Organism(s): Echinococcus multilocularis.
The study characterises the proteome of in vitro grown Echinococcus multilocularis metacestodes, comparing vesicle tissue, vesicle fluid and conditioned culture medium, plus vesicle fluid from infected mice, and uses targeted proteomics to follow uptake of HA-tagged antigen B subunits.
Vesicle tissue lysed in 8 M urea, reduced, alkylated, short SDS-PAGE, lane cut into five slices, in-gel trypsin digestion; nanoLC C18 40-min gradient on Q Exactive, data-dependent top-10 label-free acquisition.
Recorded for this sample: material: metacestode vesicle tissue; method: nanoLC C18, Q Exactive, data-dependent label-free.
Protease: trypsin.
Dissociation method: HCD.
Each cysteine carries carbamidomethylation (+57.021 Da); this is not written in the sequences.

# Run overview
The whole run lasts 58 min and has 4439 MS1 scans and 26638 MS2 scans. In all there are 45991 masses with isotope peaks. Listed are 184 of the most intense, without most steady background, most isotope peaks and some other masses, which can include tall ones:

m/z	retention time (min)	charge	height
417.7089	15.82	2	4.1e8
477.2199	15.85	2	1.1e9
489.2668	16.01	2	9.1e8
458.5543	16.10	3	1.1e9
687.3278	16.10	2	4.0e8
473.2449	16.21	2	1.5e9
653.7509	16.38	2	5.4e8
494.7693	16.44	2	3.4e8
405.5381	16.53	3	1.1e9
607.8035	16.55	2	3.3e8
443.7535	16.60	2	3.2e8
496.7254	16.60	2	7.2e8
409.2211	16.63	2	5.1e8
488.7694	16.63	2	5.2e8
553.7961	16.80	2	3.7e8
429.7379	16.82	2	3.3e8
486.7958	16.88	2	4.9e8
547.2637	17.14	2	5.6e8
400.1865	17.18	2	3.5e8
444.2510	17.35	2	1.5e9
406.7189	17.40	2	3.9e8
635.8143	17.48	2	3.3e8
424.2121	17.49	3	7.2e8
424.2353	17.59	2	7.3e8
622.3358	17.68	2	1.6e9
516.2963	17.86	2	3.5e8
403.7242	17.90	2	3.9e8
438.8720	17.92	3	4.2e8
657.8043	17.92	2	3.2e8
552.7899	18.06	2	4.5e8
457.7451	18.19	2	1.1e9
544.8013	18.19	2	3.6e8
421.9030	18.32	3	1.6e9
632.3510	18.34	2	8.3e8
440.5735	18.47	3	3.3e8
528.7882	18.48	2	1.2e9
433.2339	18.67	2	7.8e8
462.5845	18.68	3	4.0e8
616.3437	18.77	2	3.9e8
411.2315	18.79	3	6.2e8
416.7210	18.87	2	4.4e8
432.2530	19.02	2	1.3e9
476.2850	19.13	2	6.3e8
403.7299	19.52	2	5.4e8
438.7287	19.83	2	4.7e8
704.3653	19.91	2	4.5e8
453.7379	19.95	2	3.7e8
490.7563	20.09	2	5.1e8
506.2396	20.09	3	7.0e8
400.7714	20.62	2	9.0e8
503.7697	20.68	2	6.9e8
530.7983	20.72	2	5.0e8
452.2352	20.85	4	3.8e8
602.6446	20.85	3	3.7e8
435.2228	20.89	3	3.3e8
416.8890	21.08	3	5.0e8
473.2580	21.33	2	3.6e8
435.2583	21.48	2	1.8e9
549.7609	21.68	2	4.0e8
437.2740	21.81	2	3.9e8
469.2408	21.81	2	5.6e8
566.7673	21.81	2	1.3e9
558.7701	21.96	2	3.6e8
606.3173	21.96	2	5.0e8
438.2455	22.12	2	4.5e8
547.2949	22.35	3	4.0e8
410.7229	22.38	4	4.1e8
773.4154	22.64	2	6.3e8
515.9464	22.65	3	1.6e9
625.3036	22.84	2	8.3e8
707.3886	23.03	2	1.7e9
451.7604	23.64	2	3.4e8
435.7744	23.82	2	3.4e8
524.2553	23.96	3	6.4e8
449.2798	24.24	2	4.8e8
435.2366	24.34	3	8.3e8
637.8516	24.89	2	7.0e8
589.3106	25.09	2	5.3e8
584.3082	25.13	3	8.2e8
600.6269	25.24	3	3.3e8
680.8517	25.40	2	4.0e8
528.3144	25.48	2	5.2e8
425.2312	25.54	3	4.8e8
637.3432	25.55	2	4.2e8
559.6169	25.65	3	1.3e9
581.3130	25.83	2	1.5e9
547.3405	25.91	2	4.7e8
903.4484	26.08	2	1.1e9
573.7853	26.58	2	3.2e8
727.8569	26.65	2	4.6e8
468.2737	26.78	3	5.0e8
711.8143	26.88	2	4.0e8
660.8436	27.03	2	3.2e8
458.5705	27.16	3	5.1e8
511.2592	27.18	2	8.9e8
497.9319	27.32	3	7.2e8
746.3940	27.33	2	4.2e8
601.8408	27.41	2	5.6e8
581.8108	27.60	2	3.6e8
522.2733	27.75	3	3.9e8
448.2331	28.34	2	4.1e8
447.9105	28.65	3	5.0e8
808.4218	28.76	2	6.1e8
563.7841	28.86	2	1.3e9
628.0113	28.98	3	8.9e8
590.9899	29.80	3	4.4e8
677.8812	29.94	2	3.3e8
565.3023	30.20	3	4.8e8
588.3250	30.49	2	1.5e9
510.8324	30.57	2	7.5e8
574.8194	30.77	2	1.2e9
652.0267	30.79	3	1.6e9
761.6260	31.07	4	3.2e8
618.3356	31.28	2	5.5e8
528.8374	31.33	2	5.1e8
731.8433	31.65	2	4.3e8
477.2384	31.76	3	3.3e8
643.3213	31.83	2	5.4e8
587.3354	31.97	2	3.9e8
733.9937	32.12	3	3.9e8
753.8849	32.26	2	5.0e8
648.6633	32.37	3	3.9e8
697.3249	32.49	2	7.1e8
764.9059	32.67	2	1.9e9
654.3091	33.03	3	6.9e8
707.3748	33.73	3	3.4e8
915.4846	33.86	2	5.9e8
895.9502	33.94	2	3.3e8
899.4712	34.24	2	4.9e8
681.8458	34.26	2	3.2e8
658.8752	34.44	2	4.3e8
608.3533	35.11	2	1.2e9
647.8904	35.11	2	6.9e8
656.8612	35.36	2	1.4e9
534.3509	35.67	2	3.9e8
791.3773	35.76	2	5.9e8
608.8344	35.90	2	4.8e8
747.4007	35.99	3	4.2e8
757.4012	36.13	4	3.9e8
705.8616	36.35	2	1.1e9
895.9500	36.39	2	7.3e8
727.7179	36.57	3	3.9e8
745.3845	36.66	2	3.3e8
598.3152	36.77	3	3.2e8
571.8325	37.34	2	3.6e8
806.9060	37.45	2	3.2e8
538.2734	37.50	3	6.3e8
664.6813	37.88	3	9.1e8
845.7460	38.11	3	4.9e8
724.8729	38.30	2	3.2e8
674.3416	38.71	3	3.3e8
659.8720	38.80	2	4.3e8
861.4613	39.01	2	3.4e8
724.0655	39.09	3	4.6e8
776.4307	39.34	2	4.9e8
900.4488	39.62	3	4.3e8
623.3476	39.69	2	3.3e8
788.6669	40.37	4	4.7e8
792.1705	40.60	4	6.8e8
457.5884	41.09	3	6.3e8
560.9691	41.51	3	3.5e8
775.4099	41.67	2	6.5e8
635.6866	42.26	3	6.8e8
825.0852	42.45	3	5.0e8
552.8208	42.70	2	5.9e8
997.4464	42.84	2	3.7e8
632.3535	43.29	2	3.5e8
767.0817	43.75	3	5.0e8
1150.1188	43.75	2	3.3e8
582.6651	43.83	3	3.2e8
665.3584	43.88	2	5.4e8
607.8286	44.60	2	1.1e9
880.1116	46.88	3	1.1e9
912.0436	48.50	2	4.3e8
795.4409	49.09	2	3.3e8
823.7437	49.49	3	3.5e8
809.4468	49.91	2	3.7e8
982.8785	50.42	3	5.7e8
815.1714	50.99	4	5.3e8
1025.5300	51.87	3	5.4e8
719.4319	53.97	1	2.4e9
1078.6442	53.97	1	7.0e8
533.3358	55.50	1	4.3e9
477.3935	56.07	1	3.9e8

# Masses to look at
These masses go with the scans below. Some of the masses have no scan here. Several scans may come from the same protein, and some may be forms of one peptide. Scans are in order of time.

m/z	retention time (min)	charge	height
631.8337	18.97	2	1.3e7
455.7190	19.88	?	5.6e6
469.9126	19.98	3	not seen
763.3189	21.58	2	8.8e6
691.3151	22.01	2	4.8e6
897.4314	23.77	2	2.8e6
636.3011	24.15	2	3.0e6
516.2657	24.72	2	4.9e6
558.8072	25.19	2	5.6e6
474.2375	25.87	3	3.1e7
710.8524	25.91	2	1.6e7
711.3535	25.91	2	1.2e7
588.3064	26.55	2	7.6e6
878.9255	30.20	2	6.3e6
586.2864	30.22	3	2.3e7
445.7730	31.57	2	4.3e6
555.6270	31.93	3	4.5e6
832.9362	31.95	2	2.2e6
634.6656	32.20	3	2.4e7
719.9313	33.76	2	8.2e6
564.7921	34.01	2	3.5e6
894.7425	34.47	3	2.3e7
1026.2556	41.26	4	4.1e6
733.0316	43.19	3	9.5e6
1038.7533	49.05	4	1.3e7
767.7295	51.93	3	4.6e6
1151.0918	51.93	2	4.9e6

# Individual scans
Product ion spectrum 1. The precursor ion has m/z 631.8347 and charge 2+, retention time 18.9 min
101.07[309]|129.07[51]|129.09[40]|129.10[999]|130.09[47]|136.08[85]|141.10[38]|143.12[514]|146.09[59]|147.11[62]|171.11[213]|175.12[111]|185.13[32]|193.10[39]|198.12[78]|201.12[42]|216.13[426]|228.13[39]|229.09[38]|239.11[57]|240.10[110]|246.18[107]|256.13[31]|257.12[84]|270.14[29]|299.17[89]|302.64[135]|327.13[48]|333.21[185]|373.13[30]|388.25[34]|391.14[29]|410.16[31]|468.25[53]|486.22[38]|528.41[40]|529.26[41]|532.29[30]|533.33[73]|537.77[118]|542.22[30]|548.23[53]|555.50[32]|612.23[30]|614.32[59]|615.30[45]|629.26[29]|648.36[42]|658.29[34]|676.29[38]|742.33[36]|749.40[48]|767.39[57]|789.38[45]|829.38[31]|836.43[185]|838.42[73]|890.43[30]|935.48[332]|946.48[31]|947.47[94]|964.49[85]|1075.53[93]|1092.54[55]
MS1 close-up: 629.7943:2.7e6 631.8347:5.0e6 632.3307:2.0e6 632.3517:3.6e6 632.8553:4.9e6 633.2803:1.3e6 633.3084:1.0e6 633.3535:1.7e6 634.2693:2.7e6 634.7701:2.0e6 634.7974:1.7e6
What each peak is: 246.18 is y2; 333.21 is y3; 533.33 is y5; 648.36 is y6; 749.40 is y7; 836.43 is y8; 964.49 is y9; 1092.54 is y10; 171.11 is b2; 299.17 is b3; 946.48 is y9-H2O; 947.47 is y9-NH3; 1075.53 is y10-NH3; 537.77 is y10-H2O(2+); 143.12 is a2; 391.14 is STDS internal; 101.07 is imm(Q)
Peptide candidates:
* AVQQSTDSISKV [99%]
Probably mixed in: LSKPATYDQIK, 2+, precursor 632.35. Ions: 147.11 is y1; 201.12 is b2; 388.25 is y3; 767.39 is y6; 838.42 is y7; 935.48 is y8

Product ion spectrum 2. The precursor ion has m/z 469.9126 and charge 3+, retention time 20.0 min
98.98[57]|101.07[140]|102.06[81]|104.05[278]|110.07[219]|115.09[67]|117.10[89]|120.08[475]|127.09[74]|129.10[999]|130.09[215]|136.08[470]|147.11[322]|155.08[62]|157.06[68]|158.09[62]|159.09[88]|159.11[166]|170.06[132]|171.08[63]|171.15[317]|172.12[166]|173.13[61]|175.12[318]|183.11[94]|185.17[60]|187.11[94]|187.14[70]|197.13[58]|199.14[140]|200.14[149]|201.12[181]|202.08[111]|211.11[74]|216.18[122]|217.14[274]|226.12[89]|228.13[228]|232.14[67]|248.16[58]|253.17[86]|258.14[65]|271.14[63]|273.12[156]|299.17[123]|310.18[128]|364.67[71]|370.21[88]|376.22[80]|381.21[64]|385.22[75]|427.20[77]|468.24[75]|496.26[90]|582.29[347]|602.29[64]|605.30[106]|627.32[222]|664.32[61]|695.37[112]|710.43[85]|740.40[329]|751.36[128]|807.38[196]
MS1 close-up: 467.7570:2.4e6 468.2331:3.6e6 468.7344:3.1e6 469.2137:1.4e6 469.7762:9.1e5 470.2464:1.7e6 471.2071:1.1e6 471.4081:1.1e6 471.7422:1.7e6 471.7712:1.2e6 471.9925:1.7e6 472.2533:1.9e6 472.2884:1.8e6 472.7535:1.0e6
What each peak is: 147.11 is y1; 310.18 is y2; 381.21 is y3; 582.29 is y5; 695.37 is y6; 228.13 is b2; 299.17 is b3; 370.21 is b4; 129.10 is y1-H2O; 130.09 is y1-NH3; 211.11 is b2-NH3; 200.14 is a2; 271.14 is QAA internal; 273.12 is SNA internal; 101.07 is imm(Q); 136.08 is imm(Y)
Peptide candidates:
* VQAAQNTISNAYK [90%]

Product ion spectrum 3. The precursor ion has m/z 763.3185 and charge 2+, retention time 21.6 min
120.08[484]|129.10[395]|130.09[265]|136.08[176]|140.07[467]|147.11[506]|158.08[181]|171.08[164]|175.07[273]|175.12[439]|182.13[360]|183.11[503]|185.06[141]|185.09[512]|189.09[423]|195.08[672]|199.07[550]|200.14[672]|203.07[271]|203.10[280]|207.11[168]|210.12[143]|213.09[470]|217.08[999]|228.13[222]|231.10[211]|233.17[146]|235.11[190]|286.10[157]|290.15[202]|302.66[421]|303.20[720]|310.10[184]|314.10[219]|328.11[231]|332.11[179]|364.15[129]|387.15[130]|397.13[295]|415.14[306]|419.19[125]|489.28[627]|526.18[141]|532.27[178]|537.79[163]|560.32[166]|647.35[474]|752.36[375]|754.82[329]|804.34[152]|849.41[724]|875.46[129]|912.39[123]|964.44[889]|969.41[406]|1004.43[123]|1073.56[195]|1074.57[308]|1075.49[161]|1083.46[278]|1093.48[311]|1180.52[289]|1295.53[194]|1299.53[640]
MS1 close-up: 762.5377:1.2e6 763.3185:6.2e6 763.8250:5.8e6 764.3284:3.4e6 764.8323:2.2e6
What each peak is: 147.11 is y1; 303.20 is y3; 489.28 is y4; 560.32 is y5; 647.35 is y6; 849.41 is y8; 964.44 is y9; 1093.48 is y10; 1180.52 is y11; 1295.53 is y12; 231.10 is b2; 129.10 is y1-H2O; 130.09 is y1-NH3; 213.09 is b2-H2O; 328.11 is b3-H2O; 415.14 is b4-H2O; 203.10 is a2; 314.10 is DSE-H2O internal; 332.11 is DSE internal
Peptide candidates:
* ETDSEDSDSAWGVK [99%]
Probably mixed in: QVSENGCGYLEDR, 2+, precursor 763.83. Ions: 175.12 is y1; 228.13 is b2; 290.15 is y2; 419.19 is y3; 532.27 is y4; 752.36 is y6; 912.39 is y7; 969.41 is y8; 1299.53 is y11

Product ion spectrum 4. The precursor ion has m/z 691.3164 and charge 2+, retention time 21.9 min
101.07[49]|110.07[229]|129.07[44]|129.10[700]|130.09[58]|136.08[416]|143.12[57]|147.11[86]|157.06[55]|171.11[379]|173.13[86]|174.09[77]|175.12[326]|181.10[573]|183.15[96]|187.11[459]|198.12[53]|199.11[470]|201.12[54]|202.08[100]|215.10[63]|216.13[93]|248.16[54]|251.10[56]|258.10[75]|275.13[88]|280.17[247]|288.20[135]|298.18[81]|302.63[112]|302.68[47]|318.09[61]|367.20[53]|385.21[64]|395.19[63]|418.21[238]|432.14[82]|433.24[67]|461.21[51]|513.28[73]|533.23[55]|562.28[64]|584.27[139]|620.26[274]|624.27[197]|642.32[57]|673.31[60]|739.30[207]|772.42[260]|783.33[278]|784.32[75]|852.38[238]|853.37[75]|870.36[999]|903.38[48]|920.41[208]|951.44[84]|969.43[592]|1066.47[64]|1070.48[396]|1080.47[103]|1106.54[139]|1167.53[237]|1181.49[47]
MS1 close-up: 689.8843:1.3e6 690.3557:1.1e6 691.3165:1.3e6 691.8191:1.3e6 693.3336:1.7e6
What each peak is: 175.12 is y1; 418.21 is y3; 533.23 is y4; 620.26 is y5; 783.33 is y6; 870.36 is y7; 969.43 is y8; 1070.48 is y9; 1167.53 is y10; 584.27 is y10(2+); 215.10 is b2; 395.19 is b4-H2O; 187.11 is a2; 171.11 is PT-CO internal; 173.13 is TV-CO internal; 181.10 is PT-H2O internal; 199.11 is PT internal; 201.12 is TV internal; 251.10 is SY internal; 280.17 is VPT-H2O internal; 298.18 is VPT internal; 385.21 is PTVS internal; 136.08 is imm(Y)
Peptide candidates:
* DVPTVSYSDNER [99%]
Probably mixed in: NSDDVIDYNGDR, 2+, precursor 691.80. Ions: 202.08 is b2; 432.14 is b4; 461.21 is y4; 624.27 is y5; 739.30 is y6; 852.38 is y7; 1066.47 is y9

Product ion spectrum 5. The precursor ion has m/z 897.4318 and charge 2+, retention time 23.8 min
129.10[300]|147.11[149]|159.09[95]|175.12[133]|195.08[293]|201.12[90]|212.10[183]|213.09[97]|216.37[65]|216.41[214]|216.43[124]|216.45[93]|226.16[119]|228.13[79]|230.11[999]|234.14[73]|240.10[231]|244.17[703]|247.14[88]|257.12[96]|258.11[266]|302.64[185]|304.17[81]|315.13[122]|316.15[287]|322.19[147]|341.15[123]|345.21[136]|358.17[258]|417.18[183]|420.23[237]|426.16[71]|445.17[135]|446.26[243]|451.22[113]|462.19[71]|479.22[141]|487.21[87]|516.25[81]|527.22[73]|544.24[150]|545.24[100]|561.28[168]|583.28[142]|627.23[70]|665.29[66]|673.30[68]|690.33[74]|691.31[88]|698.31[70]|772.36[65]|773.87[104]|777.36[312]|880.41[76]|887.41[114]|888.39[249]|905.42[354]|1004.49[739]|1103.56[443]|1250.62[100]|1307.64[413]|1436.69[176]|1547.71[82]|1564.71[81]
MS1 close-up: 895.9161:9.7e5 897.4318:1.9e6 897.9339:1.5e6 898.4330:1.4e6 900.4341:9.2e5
What each peak is: 147.11 is y1; 244.17 is y2; 345.21 is y3; 446.26 is y4; 561.28 is y5; 690.33 is y6; 777.36 is y7; 905.42 is y8; 1004.49 is y9; 1103.56 is y10; 1250.62 is y11; 1307.64 is y12; 1436.69 is y13; 230.11 is b2; 358.17 is b3; 487.21 is b4; 544.24 is b5; 691.31 is b6; 129.10 is y1-H2O; 226.16 is y2-H2O; 887.41 is y8-H2O; 888.39 is y8-NH3; 1547.71 is y14-NH3; 773.87 is y14-H2O(2+); 212.10 is b2-H2O; 213.09 is b2-NH3; 341.15 is b3-NH3; 673.30 is b6-H2O; 772.36 is b7-H2O; 228.13 is VQ internal; 240.10 is QE-H2O internal; 257.12 is QQ internal; 258.11 is QE internal; 304.17 is GFV internal; 315.13 is QEG internal
Peptide candidates:
* TQQEGFVVQSEDTTPK [99%]

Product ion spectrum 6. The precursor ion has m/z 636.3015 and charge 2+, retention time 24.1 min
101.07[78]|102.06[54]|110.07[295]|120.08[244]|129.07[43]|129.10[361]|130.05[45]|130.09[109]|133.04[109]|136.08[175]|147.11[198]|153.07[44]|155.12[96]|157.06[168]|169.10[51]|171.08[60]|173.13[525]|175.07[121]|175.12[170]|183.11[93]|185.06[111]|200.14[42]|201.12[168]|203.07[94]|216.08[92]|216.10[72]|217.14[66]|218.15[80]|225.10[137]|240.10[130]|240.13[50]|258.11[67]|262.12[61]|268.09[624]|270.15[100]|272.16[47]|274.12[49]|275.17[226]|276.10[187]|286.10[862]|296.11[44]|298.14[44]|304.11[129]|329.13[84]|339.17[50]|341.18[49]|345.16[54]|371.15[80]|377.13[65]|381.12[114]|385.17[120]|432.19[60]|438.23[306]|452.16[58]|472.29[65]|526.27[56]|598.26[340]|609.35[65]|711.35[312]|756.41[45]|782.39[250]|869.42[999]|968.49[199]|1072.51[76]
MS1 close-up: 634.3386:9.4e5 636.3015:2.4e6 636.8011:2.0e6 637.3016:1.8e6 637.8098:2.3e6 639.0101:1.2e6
What each peak is: 147.11 is y1; 218.15 is y2; 275.17 is y3; 438.23 is y4; 598.26 is y5; 711.35 is y6; 782.39 is y7; 869.42 is y8; 968.49 is y9; 203.07 is b2; 304.11 is b3; 129.10 is y1-H2O; 130.09 is y1-NH3; 200.14 is y2-H2O; 201.12 is y2-NH3; 526.27 is y10-H2O(2+); 185.06 is b2-H2O; 286.10 is b3-H2O; 385.17 is b4-H2O; 175.07 is a2; 101.07 is GA-CO internal; 129.07 is GA internal; 272.16 is SAL internal; 274.12 is LC internal; 345.16 is ALC internal; 381.12 is CYG internal; 432.19 is SALC internal; 452.16 is CYGA internal; 133.04 is imm(C(cam)); 136.08 is imm(Y)
Peptide candidates:
* DSTVSALCYGAK [99%]

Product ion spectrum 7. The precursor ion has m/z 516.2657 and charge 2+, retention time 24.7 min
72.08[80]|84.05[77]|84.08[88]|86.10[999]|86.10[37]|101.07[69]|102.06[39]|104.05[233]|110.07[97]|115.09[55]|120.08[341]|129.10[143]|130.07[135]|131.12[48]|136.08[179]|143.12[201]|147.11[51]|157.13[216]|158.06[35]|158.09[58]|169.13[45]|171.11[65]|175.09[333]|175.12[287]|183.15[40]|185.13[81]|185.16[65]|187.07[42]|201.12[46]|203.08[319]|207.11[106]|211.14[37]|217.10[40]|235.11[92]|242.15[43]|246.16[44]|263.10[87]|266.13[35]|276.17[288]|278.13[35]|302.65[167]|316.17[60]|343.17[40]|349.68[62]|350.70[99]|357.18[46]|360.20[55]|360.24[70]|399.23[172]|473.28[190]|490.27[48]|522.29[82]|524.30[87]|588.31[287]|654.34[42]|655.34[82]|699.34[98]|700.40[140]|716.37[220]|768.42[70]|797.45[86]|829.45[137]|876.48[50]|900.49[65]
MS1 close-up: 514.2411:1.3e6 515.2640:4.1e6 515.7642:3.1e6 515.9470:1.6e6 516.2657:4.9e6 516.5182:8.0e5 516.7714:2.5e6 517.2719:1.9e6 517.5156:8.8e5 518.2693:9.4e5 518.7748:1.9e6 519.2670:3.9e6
What each peak is: 175.12 is y1; 246.16 is y2; 360.20 is y3; 473.28 is y4; 588.31 is y5; 716.37 is y6; 829.45 is y7; 900.49 is y8; 203.08 is b2; 316.17 is b3; 158.09 is y1-NH3; 343.17 is y3-NH3; 699.34 is y6-NH3; 349.68 is y6-H2O(2+); 175.09 is a2; 157.13 is AL-CO internal; 185.13 is AL internal; 242.15 is LQ internal; 357.18 is LQD internal; 84.05 is imm(Q-NH3); 86.10 is imm(L/I); 101.07 is imm(Q); 104.05 is imm(M)
Peptide candidates:
* MALQDLNAR [90%]

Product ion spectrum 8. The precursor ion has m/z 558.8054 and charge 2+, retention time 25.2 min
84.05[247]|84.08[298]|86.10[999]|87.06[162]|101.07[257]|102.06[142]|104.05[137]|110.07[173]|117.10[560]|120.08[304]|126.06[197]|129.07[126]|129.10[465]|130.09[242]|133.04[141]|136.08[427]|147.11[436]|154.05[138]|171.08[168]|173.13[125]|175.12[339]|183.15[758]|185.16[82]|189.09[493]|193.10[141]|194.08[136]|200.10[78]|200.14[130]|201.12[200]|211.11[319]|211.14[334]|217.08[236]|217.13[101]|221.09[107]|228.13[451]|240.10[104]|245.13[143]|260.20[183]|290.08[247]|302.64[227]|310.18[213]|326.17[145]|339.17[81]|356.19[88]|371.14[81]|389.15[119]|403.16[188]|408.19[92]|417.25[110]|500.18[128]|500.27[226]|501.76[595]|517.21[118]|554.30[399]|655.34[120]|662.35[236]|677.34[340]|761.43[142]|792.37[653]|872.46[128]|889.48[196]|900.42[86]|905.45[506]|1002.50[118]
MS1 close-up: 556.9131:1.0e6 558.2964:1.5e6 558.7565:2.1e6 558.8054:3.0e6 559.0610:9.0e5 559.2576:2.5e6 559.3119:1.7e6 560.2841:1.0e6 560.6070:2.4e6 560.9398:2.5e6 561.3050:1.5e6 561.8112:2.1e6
What each peak is: 147.11 is y1; 260.20 is y2; 662.35 is y5; 761.43 is y6; 889.48 is y7; 228.13 is b2; 356.19 is b3; 129.10 is y1-H2O; 130.09 is y1-NH3; 500.27 is y8-H2O(2+); 211.11 is b2-NH3; 339.17 is b3-NH3; 200.14 is a2; 371.14 is VCE-H2O internal; 389.15 is VCE internal; 403.16 is CEI internal; 517.21 is QVCE internal; 84.05 is imm(E-H2O); 84.08 is imm(K-NH3); 86.10 is imm(L/I); 101.07 is imm(Q); 102.06 is imm(E); 133.04 is imm(C(cam))
Peptide candidates:
* VQQVCEILK [99%]

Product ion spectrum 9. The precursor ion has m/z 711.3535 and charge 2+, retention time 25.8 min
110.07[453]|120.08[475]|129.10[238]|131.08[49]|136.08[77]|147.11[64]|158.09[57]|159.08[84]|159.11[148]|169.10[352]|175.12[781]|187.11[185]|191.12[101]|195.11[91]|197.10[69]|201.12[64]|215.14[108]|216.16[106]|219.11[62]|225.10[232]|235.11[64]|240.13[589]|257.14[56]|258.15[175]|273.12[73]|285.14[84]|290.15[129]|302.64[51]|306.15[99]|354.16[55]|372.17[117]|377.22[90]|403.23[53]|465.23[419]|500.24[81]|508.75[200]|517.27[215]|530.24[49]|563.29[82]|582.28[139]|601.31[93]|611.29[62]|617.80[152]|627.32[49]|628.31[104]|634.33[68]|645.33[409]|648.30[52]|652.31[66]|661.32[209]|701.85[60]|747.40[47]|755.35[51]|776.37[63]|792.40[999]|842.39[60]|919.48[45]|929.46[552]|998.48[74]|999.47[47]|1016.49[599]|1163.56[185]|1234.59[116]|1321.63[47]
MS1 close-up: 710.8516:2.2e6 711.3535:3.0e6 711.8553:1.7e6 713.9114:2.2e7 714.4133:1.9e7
What each peak is: 175.12 is y1; 290.15 is y2; 403.23 is y3; 517.27 is y4; 645.33 is y5; 792.40 is y6; 929.46 is y7; 465.23 is y7(2+); 1016.49 is y8; 508.75 is y8(2+); 1163.56 is y9; 582.28 is y9(2+); 1234.59 is y10; 617.80 is y10(2+); 1321.63 is y11; 661.32 is y11(2+); 187.11 is b2; 258.15 is b3; 776.37 is b7; 158.09 is y1-NH3; 273.12 is y2-NH3; 500.24 is y4-NH3; 627.32 is y5-H2O; 628.31 is y5-NH3; 998.48 is y8-H2O; 999.47 is y8-NH3; 652.31 is y11-H2O(2+); 169.10 is b2-H2O; 240.13 is b3-H2O; 611.29 is b6-H2O; 159.11 is a2; 701.85 is prec-H2O(2+); 131.08 is SA-CO internal; 159.08 is SA internal; 191.12 is AF-CO internal; 197.10 is SH-CO internal; 219.11 is AF internal; 225.10 is SH internal; 235.11 is FS internal; 257.14 is HF-CO internal; 285.14 is HF internal; 306.15 is SAF internal; 354.16 is FSH-H2O internal; 372.17 is FSH internal; 110.07 is imm(H); 120.08 is imm(F)
Peptide candidates:
* VSAFSHFQNIDR with an M+1 precursor [99%]

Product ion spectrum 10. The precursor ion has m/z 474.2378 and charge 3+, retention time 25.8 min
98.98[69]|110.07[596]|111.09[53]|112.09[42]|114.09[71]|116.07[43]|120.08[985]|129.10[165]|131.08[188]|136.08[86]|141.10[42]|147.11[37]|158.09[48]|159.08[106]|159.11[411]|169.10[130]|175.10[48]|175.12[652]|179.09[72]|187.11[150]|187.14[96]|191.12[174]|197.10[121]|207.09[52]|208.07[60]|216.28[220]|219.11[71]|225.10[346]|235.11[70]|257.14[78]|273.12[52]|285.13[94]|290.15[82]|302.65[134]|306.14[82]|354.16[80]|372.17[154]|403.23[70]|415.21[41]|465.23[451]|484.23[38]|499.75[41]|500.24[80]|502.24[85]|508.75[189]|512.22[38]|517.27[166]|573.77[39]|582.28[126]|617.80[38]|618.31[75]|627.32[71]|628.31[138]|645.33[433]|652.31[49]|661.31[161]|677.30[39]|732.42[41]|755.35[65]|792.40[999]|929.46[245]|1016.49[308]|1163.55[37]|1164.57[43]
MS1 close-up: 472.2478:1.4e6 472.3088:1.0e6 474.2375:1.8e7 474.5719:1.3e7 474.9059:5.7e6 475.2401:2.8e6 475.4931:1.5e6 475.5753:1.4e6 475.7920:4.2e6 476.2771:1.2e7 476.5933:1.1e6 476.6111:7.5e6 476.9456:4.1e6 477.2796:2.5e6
What each peak is: 175.12 is y1; 290.15 is y2; 403.23 is y3; 517.27 is y4; 645.33 is y5; 792.40 is y6; 929.46 is y7; 465.23 is y7(2+); 1016.49 is y8; 508.75 is y8(2+); 1163.55 is y9; 582.28 is y9(2+); 617.80 is y10(2+); 661.31 is y11(2+); 187.11 is b2; 158.09 is y1-NH3; 273.12 is y2-NH3; 627.32 is y5-H2O; 628.31 is y5-NH3; 499.75 is y8-H2O(2+); 573.77 is y9-NH3(2+); 652.31 is y11-H2O(2+); 169.10 is b2-H2O; 159.11 is a2; 131.08 is SA-CO internal; 159.08 is SA internal; 191.12 is AF-CO internal; 197.10 is SH-CO internal; 207.09 is SH-H2O internal; 219.11 is AF internal; 225.10 is SH internal; 235.11 is FS internal; 257.14 is HF-CO internal; 285.13 is HF internal; 306.14 is SAF internal; 354.16 is FSH-H2O internal; 372.17 is FSH internal; 110.07 is imm(H); 112.09 is imm(R-NH3); 120.08 is imm(F)
Peptide candidates:
* VSAFSHFQNIDR [99%]

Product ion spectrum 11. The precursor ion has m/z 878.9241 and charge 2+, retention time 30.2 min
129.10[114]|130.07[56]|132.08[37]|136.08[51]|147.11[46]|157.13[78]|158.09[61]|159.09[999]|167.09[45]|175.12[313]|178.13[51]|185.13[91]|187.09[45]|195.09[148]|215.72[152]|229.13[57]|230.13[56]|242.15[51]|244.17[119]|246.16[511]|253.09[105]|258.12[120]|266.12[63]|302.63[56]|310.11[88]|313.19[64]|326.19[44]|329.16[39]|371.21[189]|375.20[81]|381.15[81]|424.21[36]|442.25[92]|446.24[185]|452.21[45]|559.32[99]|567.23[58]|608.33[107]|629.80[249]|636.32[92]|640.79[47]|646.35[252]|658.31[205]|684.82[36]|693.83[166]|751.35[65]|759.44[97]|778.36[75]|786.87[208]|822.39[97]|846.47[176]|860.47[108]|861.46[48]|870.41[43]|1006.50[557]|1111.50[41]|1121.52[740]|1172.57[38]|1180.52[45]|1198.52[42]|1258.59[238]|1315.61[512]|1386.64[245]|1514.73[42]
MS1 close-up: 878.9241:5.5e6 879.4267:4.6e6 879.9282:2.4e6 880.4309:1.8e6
What each peak is: 175.12 is y1; 246.16 is y2; 375.20 is y3; 446.24 is y4; 559.32 is y5; 646.35 is y6; 759.44 is y7; 846.47 is y8; 1006.50 is y9; 1121.52 is y10; 1258.59 is y11; 629.80 is y11(2+); 1315.61 is y12; 658.31 is y12(2+); 1386.64 is y13; 693.83 is y13(2+); 786.87 is y14(2+); 822.39 is y15(2+); 185.13 is b2; 371.21 is b3; 442.25 is b4; 636.32 is b6; 751.35 is b7; 1111.50 is b10; 1198.52 is b11; 158.09 is y1-NH3; 229.13 is y2-NH3; 684.82 is y13-H2O(2+); 778.36 is y14-NH3(2+); 1180.52 is b11-H2O; 157.13 is a2; 608.33 is a6; 870.41 is prec-NH3(2+); 167.09 is GH-CO internal; 195.09 is GH internal; 230.13 is AW-CO internal; 253.09 is HD internal; 258.12 is AW internal; 266.12 is AGH internal; 310.11 is GHD internal; 329.16 is AWA internal; 381.15 is AGHD internal; 159.09 is imm(W)
Peptide candidates:
* LAWAGHDCSLSIAEAR [99%]

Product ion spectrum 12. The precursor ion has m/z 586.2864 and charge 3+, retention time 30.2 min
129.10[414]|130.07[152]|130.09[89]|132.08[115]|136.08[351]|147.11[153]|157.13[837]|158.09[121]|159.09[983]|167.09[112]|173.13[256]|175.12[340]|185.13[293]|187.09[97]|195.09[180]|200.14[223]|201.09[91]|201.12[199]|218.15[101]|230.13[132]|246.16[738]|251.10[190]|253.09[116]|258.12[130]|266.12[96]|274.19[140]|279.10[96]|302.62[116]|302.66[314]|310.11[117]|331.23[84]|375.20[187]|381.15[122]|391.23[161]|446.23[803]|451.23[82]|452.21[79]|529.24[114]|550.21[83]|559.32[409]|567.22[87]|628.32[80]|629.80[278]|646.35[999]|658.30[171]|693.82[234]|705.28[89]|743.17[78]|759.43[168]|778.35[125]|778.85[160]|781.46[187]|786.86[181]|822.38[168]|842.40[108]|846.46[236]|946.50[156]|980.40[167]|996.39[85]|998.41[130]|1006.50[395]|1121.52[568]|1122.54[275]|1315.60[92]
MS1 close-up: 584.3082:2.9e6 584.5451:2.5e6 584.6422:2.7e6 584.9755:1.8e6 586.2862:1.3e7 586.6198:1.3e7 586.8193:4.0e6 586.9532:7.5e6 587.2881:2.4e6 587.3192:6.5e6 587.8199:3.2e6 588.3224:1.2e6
Same neutral mass as scan 11, in a different charge state and at about the same time. The peaks in common include that scan's y9, y10, y11(2+), y12, y12(2+), y13(2+), y14(2+) and y15(2+).
What each peak is: 175.12 is y1; 246.16 is y2; 375.20 is y3; 446.23 is y4; 559.32 is y5; 646.35 is y6; 759.43 is y7; 846.46 is y8; 1006.50 is y9; 1121.52 is y10; 629.80 is y11(2+); 1315.60 is y12; 658.30 is y12(2+); 693.82 is y13(2+); 786.86 is y14(2+); 822.38 is y15(2+); 185.13 is b2; 998.41 is b9; 158.09 is y1-NH3; 778.35 is y14-NH3(2+); 980.40 is b9-H2O; 157.13 is a2; 167.09 is GH-CO internal; 173.13 is SL-CO internal; 195.09 is GH internal; 201.09 is AE internal; 201.12 is SL internal; 230.13 is AW-CO internal; 253.09 is HD internal; 258.12 is AW internal; 266.12 is AGH internal; 310.11 is GHD internal; 381.15 is AGHD internal; 159.09 is imm(W); 778.85 is y14-NH3(2+) isotope
Peptide candidates:
* LAWAGHDCSLSIAEAR [99%]
Probably mixed in: DYIHVVDLAK, 2+, precursor 586.82. Ions: 147.11 is y1; 218.15 is y2; 279.10 is b2; 331.23 is y3; 529.24 is b4; 781.46 is y7; 842.40 is b7

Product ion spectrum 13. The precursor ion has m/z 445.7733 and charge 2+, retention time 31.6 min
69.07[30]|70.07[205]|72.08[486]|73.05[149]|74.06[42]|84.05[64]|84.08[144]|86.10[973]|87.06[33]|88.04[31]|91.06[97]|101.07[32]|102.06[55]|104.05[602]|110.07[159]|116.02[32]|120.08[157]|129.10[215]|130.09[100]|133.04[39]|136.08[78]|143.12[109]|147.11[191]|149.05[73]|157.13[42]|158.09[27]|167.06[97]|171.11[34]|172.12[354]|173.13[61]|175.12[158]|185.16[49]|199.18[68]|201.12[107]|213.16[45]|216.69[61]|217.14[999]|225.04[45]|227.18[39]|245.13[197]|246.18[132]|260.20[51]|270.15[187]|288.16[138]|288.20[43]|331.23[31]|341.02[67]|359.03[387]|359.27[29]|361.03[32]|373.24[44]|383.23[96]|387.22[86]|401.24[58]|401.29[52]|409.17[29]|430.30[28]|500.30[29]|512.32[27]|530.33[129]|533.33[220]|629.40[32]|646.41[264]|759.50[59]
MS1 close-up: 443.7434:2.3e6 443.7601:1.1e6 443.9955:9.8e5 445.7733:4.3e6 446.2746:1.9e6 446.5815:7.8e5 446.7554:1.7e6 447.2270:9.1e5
What each peak is: 147.11 is y1; 246.18 is y2; 359.27 is y3; 533.33 is y5; 646.41 is y6; 759.50 is y7; 245.13 is b2; 129.10 is y1-H2O; 130.09 is y1-NH3; 217.14 is a2; 173.13 is IS-CO internal; 185.16 is LV-CO internal; 199.18 is LI-CO internal; 201.12 is IS internal; 213.16 is LV internal; 227.18 is LI internal; 270.15 is ISS-H2O internal; 288.16 is ISS internal; 387.22 is SSLV internal; 401.24 is LISS internal; 72.08 is imm(V); 84.08 is imm(K-NH3); 86.10 is imm(L/I); 104.05 is imm(M)
Peptide candidates:
* MLISSLVK [99%]

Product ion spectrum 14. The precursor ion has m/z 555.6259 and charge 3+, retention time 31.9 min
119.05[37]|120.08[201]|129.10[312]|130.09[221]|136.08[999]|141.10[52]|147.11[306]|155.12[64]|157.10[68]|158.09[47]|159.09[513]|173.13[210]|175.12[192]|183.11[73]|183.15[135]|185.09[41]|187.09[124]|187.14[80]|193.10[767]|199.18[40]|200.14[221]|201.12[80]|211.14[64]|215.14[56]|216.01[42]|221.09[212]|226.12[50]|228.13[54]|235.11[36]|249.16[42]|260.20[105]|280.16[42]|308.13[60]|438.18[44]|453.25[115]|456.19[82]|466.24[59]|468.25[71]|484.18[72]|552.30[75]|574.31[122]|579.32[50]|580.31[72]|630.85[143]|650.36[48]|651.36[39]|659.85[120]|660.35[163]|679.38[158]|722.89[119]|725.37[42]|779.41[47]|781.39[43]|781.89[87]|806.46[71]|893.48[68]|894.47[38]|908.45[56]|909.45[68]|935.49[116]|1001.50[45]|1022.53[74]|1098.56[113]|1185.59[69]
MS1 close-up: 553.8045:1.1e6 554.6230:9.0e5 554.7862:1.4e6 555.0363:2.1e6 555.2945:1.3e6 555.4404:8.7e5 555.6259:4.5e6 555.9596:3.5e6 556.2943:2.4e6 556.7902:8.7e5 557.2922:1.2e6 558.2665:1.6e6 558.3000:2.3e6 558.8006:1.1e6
What each peak is: 147.11 is y1; 260.20 is y2; 552.30 is y4; 574.31 is y9(2+); 630.85 is y10(2+); 679.38 is y11(2+); 453.25 is y11(3+); 722.89 is y12(2+); 221.09 is b2; 308.13 is b3; 129.10 is y1-H2O; 130.09 is y1-NH3; 193.10 is a2; 157.10 is SP-CO internal; 183.15 is PL-CO internal; 185.09 is SP internal; 200.14 is LN-CO internal; 211.14 is PL internal; 228.13 is LN internal; 136.08 is imm(Y)
Peptide candidates:
* GYSPLNRPLDEYIK [99%]

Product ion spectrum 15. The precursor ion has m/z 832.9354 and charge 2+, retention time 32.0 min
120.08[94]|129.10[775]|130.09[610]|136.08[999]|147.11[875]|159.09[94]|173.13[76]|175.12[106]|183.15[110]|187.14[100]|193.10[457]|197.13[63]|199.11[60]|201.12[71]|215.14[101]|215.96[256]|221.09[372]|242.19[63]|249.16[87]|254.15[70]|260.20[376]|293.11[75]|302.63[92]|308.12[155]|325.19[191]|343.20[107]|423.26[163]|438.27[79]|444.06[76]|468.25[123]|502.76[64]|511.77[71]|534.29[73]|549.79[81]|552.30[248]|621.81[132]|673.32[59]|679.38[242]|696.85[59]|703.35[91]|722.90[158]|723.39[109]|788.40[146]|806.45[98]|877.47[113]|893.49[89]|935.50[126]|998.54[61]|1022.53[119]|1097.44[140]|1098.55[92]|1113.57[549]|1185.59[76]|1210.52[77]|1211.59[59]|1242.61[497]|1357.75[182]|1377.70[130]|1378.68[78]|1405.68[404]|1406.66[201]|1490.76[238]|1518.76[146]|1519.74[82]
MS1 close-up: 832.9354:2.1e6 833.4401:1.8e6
The same neutral mass as scan 14, at another charge and at about the same time. Recurring here: scan 14's b2, b3, y1, y2, y4, y11(2+) and y12(2+).
What each peak is: 147.11 is y1; 260.20 is y2; 423.26 is y3; 552.30 is y4; 877.47 is y7; 1357.75 is y11; 679.38 is y11(2+); 722.90 is y12(2+); 221.09 is b2; 308.12 is b3; 788.40 is b7; 998.54 is b9; 1113.57 is b10; 1242.61 is b11; 621.81 is b11(2+); 1405.68 is b12; 703.35 is b12(2+); 1518.76 is b13; 129.10 is y1-H2O; 130.09 is y1-NH3; 242.19 is y2-H2O; 534.29 is y4-H2O; 193.10 is a2; 1490.76 is a13; 293.11 is EY internal; 325.19 is PLN internal; 136.08 is imm(Y)
Peptide candidates:
* GYSPLNRPLDEYIK [99%]

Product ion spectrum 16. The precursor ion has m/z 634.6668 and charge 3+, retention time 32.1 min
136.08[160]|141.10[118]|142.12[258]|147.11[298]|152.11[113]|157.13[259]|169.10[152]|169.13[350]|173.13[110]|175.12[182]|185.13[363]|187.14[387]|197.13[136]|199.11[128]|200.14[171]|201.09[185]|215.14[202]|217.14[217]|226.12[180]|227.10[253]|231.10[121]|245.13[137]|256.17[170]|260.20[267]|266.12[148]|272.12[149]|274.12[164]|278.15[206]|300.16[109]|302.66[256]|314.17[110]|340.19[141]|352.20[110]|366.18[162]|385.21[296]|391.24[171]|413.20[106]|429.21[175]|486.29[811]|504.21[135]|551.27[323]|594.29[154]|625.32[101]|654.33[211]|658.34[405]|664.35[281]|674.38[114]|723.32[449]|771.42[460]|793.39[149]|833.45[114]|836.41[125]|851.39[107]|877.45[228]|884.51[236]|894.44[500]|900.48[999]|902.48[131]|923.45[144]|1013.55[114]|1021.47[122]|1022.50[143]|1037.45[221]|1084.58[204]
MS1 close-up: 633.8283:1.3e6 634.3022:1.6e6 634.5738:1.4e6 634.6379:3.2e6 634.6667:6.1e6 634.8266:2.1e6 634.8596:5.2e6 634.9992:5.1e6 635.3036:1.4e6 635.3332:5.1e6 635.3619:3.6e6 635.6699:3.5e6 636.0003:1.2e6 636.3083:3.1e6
What each peak is: 147.11 is y1; 278.15 is y2; 391.24 is y3; 551.27 is y4; 664.35 is y5; 793.39 is y6; 894.44 is y7; 215.14 is b2; 197.13 is b2-H2O; 877.45 is b8-H2O; 187.14 is a2; 352.20 is TIH internal; 504.21 is TELC internal
Peptide candidates:
* LTTIHQNSITELCIMK [99%]
Probably mixed in: IAAEILGDPELK, 2+, precursor 634.86. Ions: 185.13 is b2; 256.17 is b3; 260.20 is y2; 385.21 is b4; 486.29 is y4; 658.34 is y6; 771.42 is y7; 884.51 is y8; 1013.55 is y9; 1084.58 is y10

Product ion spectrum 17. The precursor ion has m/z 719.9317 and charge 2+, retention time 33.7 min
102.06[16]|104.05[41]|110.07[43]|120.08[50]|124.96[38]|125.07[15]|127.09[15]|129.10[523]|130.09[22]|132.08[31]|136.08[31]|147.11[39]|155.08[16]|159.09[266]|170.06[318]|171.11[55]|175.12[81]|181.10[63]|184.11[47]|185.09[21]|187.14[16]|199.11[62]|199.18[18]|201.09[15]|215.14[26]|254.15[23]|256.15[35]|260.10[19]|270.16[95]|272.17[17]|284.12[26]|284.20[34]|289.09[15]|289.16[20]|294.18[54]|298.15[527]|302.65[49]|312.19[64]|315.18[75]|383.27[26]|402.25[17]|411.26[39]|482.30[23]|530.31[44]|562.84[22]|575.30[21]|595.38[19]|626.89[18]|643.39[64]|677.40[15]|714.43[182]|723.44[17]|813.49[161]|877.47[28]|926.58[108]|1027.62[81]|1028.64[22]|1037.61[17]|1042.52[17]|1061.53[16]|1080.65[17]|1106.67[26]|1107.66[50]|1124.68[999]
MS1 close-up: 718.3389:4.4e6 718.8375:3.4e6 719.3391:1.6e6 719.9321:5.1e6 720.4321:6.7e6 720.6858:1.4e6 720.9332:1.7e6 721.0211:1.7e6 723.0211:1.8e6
What each peak is: 175.12 is y1; 289.16 is y2; 402.25 is y3; 530.31 is y4; 643.39 is y5; 714.43 is y6; 813.49 is y7; 926.58 is y8; 1027.62 is y9; 1124.68 is y10; 562.84 is y10(2+); 626.89 is y11(2+); 315.18 is b2; 1037.61 is b9; 1106.67 is y10-H2O; 1107.66 is y10-NH3; 298.15 is b2-NH3; 171.11 is VA internal; 181.10 is PT-H2O internal; 187.14 is TL-CO internal; 199.11 is PT internal; 215.14 is TL internal; 284.20 is LVA internal; 294.18 is PTL-H2O internal; 312.19 is PTL internal; 411.26 is PTLV internal; 482.30 is PTLVA internal; 595.38 is PTLVAL internal; 159.09 is imm(W)
Peptide candidates:
* WKPTLVALQINR [99%]

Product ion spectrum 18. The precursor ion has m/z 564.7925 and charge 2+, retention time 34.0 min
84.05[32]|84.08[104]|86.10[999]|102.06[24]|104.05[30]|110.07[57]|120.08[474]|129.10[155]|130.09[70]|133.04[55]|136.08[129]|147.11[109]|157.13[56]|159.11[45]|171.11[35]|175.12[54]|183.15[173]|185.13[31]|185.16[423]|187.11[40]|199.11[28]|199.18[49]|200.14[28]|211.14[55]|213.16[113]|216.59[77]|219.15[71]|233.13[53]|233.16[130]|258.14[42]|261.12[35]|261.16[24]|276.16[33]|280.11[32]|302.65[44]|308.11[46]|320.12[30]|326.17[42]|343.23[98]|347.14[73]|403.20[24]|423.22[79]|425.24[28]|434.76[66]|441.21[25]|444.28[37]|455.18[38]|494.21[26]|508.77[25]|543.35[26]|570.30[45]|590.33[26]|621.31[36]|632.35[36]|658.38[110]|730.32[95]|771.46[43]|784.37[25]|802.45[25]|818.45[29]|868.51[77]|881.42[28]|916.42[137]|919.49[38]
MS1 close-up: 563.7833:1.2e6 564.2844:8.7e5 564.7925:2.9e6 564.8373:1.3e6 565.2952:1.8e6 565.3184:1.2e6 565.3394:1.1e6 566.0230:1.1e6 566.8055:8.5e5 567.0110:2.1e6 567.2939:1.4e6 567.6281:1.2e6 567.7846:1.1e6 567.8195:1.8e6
What each peak is: 147.11 is y1; 276.16 is y2; 423.22 is y3; 570.30 is y4; 730.32 is y5; 916.42 is y7; 213.16 is b2; 129.10 is y1-H2O; 130.09 is y1-NH3; 258.14 is y2-H2O; 185.16 is a2; 159.11 is VS-CO internal; 187.11 is VS internal; 280.11 is CF-CO internal; 308.11 is CF internal; 347.14 is SVC internal; 455.18 is CFF internal; 494.21 is SVCF internal; 84.05 is imm(E-H2O); 84.08 is imm(K-NH3); 86.10 is imm(L/I); 102.06 is imm(E); 120.08 is imm(F); 133.04 is imm(C(cam))
Peptide candidates:
* IVSVCFFEK [99%]
Probably mixed in: FIPIDVTPVK, 2+, precursor 564.84. Ions: 261.16 is b2; 343.23 is y3; 444.28 is y4; 543.35 is y5; 658.38 is y6; 771.46 is y7; 868.51 is y8

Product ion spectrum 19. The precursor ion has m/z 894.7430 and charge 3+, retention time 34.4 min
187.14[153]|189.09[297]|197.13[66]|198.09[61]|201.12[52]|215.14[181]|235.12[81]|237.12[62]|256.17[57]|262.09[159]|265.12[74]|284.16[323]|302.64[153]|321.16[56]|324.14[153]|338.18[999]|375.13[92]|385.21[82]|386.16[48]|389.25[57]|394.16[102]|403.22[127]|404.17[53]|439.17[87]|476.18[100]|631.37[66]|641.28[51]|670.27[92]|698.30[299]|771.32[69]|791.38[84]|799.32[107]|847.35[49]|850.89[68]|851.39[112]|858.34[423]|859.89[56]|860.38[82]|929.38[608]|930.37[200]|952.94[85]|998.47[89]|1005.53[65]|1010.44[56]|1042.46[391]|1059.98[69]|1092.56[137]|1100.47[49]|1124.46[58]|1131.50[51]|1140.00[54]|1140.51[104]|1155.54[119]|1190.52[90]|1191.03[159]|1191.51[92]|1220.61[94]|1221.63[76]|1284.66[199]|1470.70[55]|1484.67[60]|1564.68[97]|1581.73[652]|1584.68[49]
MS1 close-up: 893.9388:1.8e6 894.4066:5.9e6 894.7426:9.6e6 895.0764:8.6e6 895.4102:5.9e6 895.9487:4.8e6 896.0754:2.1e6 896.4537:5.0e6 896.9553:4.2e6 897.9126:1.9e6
What each peak is: 338.18 is y2; 641.28 is y5; 698.30 is y6; 858.34 is y7; 929.38 is y8; 1042.46 is y9; 1155.54 is y10; 1484.67 is y13; 1581.73 is y14; 791.38 is y14(2+); 859.89 is y15(2+); 952.94 is y16(2+); 1010.44 is y17(2+); 1059.98 is y18(2+); 1140.00 is y19(2+); 1190.52 is y20(2+); 189.09 is b2; 403.22 is b4; 1100.47 is b9; 321.16 is y2-NH3; 1564.68 is y14-NH3; 850.89 is y15-H2O(2+); 851.39 is y15-NH3(2+); 1131.50 is y19-NH3(2+); 284.16 is b3-H2O; 385.21 is b4-H2O; 187.14 is TI-CO internal; 197.13 is TI-H2O internal; 215.14 is TI internal; 235.12 is HP internal; 262.09 is TC internal; 324.14 is WH internal; 375.13 is CVD internal; 439.17 is DWH internal; 476.18 is TCVD internal; 1140.51 is y19(2+) isotope; 1191.03 is y20(2+) isotope
Peptide candidates:
* STITCVDWHPNNTLLACGSTDYR with an M+1 precursor [99%]

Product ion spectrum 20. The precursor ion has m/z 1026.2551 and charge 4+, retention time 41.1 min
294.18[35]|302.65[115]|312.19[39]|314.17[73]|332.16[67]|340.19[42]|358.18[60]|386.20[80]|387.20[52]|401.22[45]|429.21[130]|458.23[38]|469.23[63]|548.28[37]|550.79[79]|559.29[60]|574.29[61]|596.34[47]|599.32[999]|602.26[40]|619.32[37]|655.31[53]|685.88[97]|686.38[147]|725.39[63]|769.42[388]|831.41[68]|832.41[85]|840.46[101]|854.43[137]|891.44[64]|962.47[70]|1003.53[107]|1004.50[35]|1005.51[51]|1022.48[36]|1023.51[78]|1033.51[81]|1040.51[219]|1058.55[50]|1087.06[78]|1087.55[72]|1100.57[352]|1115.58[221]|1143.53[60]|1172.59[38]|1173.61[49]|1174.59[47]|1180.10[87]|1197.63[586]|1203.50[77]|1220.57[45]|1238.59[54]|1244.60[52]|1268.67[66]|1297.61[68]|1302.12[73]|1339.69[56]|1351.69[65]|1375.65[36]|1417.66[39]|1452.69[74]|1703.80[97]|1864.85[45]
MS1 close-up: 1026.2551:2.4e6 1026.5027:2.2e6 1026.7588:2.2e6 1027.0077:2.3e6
What each peak is: 387.20 is y3; 458.23 is y4; 559.29 is y5; 769.42 is y7; 840.46 is y8; 1003.53 is y9; 1100.57 is y10; 550.79 is y10(2+); 1197.63 is y11; 599.32 is y11(2+); 1268.67 is y12; 1339.69 is y13; 1058.55 is y21(2+); 1087.06 is y22(2+); 1115.58 is y23(2+); 1180.10 is y24(2+); 1244.60 is y25(2+); 1302.12 is y26(2+); 1375.65 is y27(2+); 386.20 is b3; 596.34 is b5; 725.39 is b6; 854.43 is b7; 1040.51 is b8; 1238.59 is b10; 1351.69 is b11; 1143.53 is b20(2+); 1297.61 is b23(2+); 1452.69 is b27(2+); 1033.51 is b29(3+); 1022.48 is b8-H2O; 1220.57 is b10-H2O; 294.18 is PTL-H2O internal; 312.19 is PTL internal; 332.16 is PYA internal; 340.19 is EPL internal; 358.18 is PPY internal; 469.23 is EPLE internal; 548.28 is PPNPAA internal; 574.29 is PTLFD internal; 655.31 is PLEEW internal
Peptide candidates:
* KQEPLEEWPTLFDEEGGGSRPPNPAAAPPYAPLTAPDR with an M+1 precursor [99%]

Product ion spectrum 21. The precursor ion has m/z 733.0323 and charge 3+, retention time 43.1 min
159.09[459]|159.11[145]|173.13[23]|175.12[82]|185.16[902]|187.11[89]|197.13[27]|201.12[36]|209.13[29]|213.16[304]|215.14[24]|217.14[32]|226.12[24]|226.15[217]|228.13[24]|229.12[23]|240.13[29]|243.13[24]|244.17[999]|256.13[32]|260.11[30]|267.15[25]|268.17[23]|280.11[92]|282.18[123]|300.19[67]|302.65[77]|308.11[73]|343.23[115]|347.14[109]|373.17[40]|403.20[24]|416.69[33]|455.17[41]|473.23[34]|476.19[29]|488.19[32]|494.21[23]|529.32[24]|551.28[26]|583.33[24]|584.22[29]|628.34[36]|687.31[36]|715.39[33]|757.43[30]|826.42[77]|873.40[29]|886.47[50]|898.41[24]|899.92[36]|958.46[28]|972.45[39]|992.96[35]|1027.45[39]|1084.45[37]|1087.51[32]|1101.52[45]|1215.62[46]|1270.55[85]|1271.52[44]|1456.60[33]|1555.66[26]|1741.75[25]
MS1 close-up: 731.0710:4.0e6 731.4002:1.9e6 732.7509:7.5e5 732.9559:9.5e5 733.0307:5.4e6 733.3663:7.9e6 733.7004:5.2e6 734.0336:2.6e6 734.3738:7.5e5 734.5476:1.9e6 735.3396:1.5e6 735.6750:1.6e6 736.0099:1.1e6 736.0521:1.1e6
What each peak is: 244.17 is y2; 343.23 is y3; 529.32 is y4; 715.39 is y5; 958.46 is y7; 1087.51 is y8; 1215.62 is y9; 899.92 is y13(2+); 992.96 is y15(2+); 213.16 is b2; 300.19 is b3; 226.15 is y2-H2O; 282.18 is b3-H2O; 185.16 is a2; 159.11 is VS-CO internal; 187.11 is VS internal; 197.13 is VP internal; 260.11 is VC internal; 280.11 is CF-CO internal; 308.11 is CF internal; 347.14 is SVC internal; 373.17 is WW internal; 455.17 is CFF internal; 488.19 is DWW internal; 494.21 is SVCF internal; 584.22 is CFFE internal; 159.09 is imm(W)
Peptide candidates:
* IVSVCFFEKEQDWWVPK [99%]

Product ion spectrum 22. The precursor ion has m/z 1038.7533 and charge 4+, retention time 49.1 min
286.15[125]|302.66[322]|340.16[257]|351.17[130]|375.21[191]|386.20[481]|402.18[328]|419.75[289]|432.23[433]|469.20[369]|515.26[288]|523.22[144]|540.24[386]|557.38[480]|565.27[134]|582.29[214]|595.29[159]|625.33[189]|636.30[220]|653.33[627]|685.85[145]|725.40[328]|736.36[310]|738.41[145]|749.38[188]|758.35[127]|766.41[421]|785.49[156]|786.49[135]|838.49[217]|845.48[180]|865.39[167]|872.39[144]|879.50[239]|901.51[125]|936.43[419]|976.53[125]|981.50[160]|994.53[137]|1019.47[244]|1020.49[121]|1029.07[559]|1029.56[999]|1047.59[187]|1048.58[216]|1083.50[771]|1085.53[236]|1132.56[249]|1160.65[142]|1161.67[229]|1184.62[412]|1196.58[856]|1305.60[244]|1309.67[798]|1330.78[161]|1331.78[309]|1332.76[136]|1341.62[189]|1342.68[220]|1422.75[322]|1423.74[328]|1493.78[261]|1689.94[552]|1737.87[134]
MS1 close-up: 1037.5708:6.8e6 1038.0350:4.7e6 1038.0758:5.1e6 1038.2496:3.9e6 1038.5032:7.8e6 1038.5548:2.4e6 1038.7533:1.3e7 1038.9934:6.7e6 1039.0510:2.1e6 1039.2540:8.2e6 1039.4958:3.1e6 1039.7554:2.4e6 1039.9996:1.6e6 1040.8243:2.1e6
What each peak is: 375.21 is y3; 432.23 is y4; 595.29 is y5; 758.35 is y6; 872.39 is y7; 1019.47 is y8; 1132.56 is y9; 1342.68 is y11; 1305.60 is y23(2+); 402.18 is b3; 515.26 is b4; 725.40 is b6; 838.49 is b7; 419.75 is b7(2+); 1085.53 is b9; 1184.62 is b10; 685.85 is b11(2+)
Peptide candidates:
* THYLPLLSCVWVAPNSVLGAGHDCCPILFNYYGPMK with an M+2 precursor [85%]

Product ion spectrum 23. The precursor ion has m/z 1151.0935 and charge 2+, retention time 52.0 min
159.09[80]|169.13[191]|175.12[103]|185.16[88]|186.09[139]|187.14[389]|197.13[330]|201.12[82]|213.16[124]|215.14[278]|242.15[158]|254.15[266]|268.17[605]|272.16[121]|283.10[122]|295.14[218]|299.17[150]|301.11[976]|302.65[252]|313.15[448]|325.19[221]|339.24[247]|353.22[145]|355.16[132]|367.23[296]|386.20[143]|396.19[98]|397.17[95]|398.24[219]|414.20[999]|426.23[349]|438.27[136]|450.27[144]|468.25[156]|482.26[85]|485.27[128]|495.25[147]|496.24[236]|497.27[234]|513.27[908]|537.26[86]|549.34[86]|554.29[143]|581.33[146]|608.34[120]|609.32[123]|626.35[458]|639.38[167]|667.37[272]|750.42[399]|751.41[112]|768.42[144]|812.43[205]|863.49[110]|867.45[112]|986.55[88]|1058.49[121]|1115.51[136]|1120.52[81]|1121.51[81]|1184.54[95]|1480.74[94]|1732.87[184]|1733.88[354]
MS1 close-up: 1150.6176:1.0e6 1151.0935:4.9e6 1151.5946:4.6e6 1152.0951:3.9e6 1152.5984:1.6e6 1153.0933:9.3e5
What each peak is: 986.55 is y10; 301.11 is b3; 414.20 is b4; 513.27 is b5; 626.35 is b6; 812.43 is b7; 1058.49 is b9; 1115.51 is b10; 201.12 is y2-H2O; 283.10 is b3-H2O; 396.19 is b4-H2O; 397.17 is b4-NH3; 495.25 is b5-H2O; 496.24 is b5-NH3; 608.34 is b6-H2O; 609.32 is b6-NH3; 1184.54 is b11-H2O; 386.20 is a4; 485.27 is a5; 242.15 is IAG internal; 254.15 is GLT-H2O internal; 272.16 is GLT internal; 295.14 is PSQ-H2O internal; 299.17 is GQL internal; 313.15 is PSQ internal; 398.24 is GQLV internal; 426.23 is LPSQ internal; 497.27 is PSQIA internal; 554.29 is PSQIAG internal; 159.09 is imm(W)
Peptide candidates:
* DGQLVIWDMGSLPSQIAGLTIS [90%]

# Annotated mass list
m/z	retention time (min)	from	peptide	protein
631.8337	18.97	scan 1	AVQQSTDSISKV	Transmembrane protein 115 (A0A068Y8J9)
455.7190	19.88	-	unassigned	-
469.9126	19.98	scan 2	VQAAQNTISNAYK	Sj ts4 protein (A0A068XWY5)
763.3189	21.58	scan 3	ETDSEDSDSAWGVK	Arp2/3 complex 41 kDa subunit (A0A068Y946)
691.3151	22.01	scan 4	DVPTVSYSDNER	Transmembrane protein 115 (A0A068Y8J9)
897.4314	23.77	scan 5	TQQEGFVVQSEDTTPK	Dyskeratosis congenita 1 dyskerin (A0A087VX70)
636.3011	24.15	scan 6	DSTVSALCYGAK	Dyskeratosis congenita 1 dyskerin (A0A087VX70)
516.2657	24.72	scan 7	MALQDLNAR	Transmembrane protein 115 (A0A068Y8J9)
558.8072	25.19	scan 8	VQQVCEILK	Dyskeratosis congenita 1 dyskerin (A0A087VX70)
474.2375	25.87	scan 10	VSAFSHFQNIDR	Arp2/3 complex 41 kDa subunit (A0A068Y946)
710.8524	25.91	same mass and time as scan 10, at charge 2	VSAFSHFQNIDR	Arp2/3 complex 41 kDa subunit (A0A068Y946)
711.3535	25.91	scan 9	VSAFSHFQNIDR with an M+1 precursor	Arp2/3 complex 41 kDa subunit (A0A068Y946)
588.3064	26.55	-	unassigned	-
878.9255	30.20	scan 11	LAWAGHDCSLSIAEAR	Arp2/3 complex 41 kDa subunit (A0A068Y946)
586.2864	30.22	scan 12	LAWAGHDCSLSIAEAR	Arp2/3 complex 41 kDa subunit (A0A068Y946)
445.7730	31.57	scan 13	MLISSLVK	Transmembrane protein 115 (A0A068Y8J9)
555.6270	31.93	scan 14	GYSPLNRPLDEYIK	Dyskeratosis congenita 1 dyskerin (A0A087VX70)
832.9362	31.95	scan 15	GYSPLNRPLDEYIK	Dyskeratosis congenita 1 dyskerin (A0A087VX70)
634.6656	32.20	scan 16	LTTIHQNSITELCIMK	Arp2/3 complex 41 kDa subunit (A0A068Y946)
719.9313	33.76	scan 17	WKPTLVALQINR	Arp2/3 complex 41 kDa subunit (A0A068Y946)
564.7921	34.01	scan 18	IVSVCFFEK	Arp2/3 complex 41 kDa subunit (A0A068Y946)
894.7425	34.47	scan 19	STITCVDWHPNNTLLACGSTDYR with an M+1 precursor	Arp2/3 complex 41 kDa subunit (A0A068Y946)
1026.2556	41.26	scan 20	KQEPLEEWPTLFDEEGGGSRPPNPAAAPPYAPLTAPDR with an M+1 precursor	Transmembrane protein 115 (A0A068Y8J9)
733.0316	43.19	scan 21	IVSVCFFEKEQDWWVPK	Arp2/3 complex 41 kDa subunit (A0A068Y946)
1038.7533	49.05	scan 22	THYLPLLSCVWVAPNSVLGAGHDCCPILFNYYGPMK with an M+2 precursor	Arp2/3 complex 41 kDa subunit (A0A068Y946)
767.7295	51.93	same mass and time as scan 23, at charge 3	DGQLVIWDMGSLPSQIAGLTIS	Arp2/3 complex 41 kDa subunit (A0A068Y946)
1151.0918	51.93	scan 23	DGQLVIWDMGSLPSQIAGLTIS	Arp2/3 complex 41 kDa subunit (A0A068Y946)

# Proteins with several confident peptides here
- Scans 1, 4, 7, 13 and 20: 5 peptides of Transmembrane protein 115 (EmuJ_000872800, A0A068Y8J9). These scans cover residues 1-8, 266-277, 281-289, 293-330 and 335-346 of its 346 residues.
- Scans 3, 9, 10, 11, 12, 16, 17, 18, 19, 21, 22 and 23: 10 peptides of Arp2/3 complex 41 kDa subunit (A0A068Y946). These scans cover residues 32-43, 65-81, 89-111, 121-134, 164-179, 191-226, 246-257, 268-283 and 298-319 of its 319 residues.
- Scans 5, 6, 8, 14 and 15: 4 peptides of Dyskeratosis congenita 1 dyskerin (EmuJ_000063500, A0A087VX70). These scans cover residues 18-33, 62-75, 156-164 and 290-301 of its 434 residues.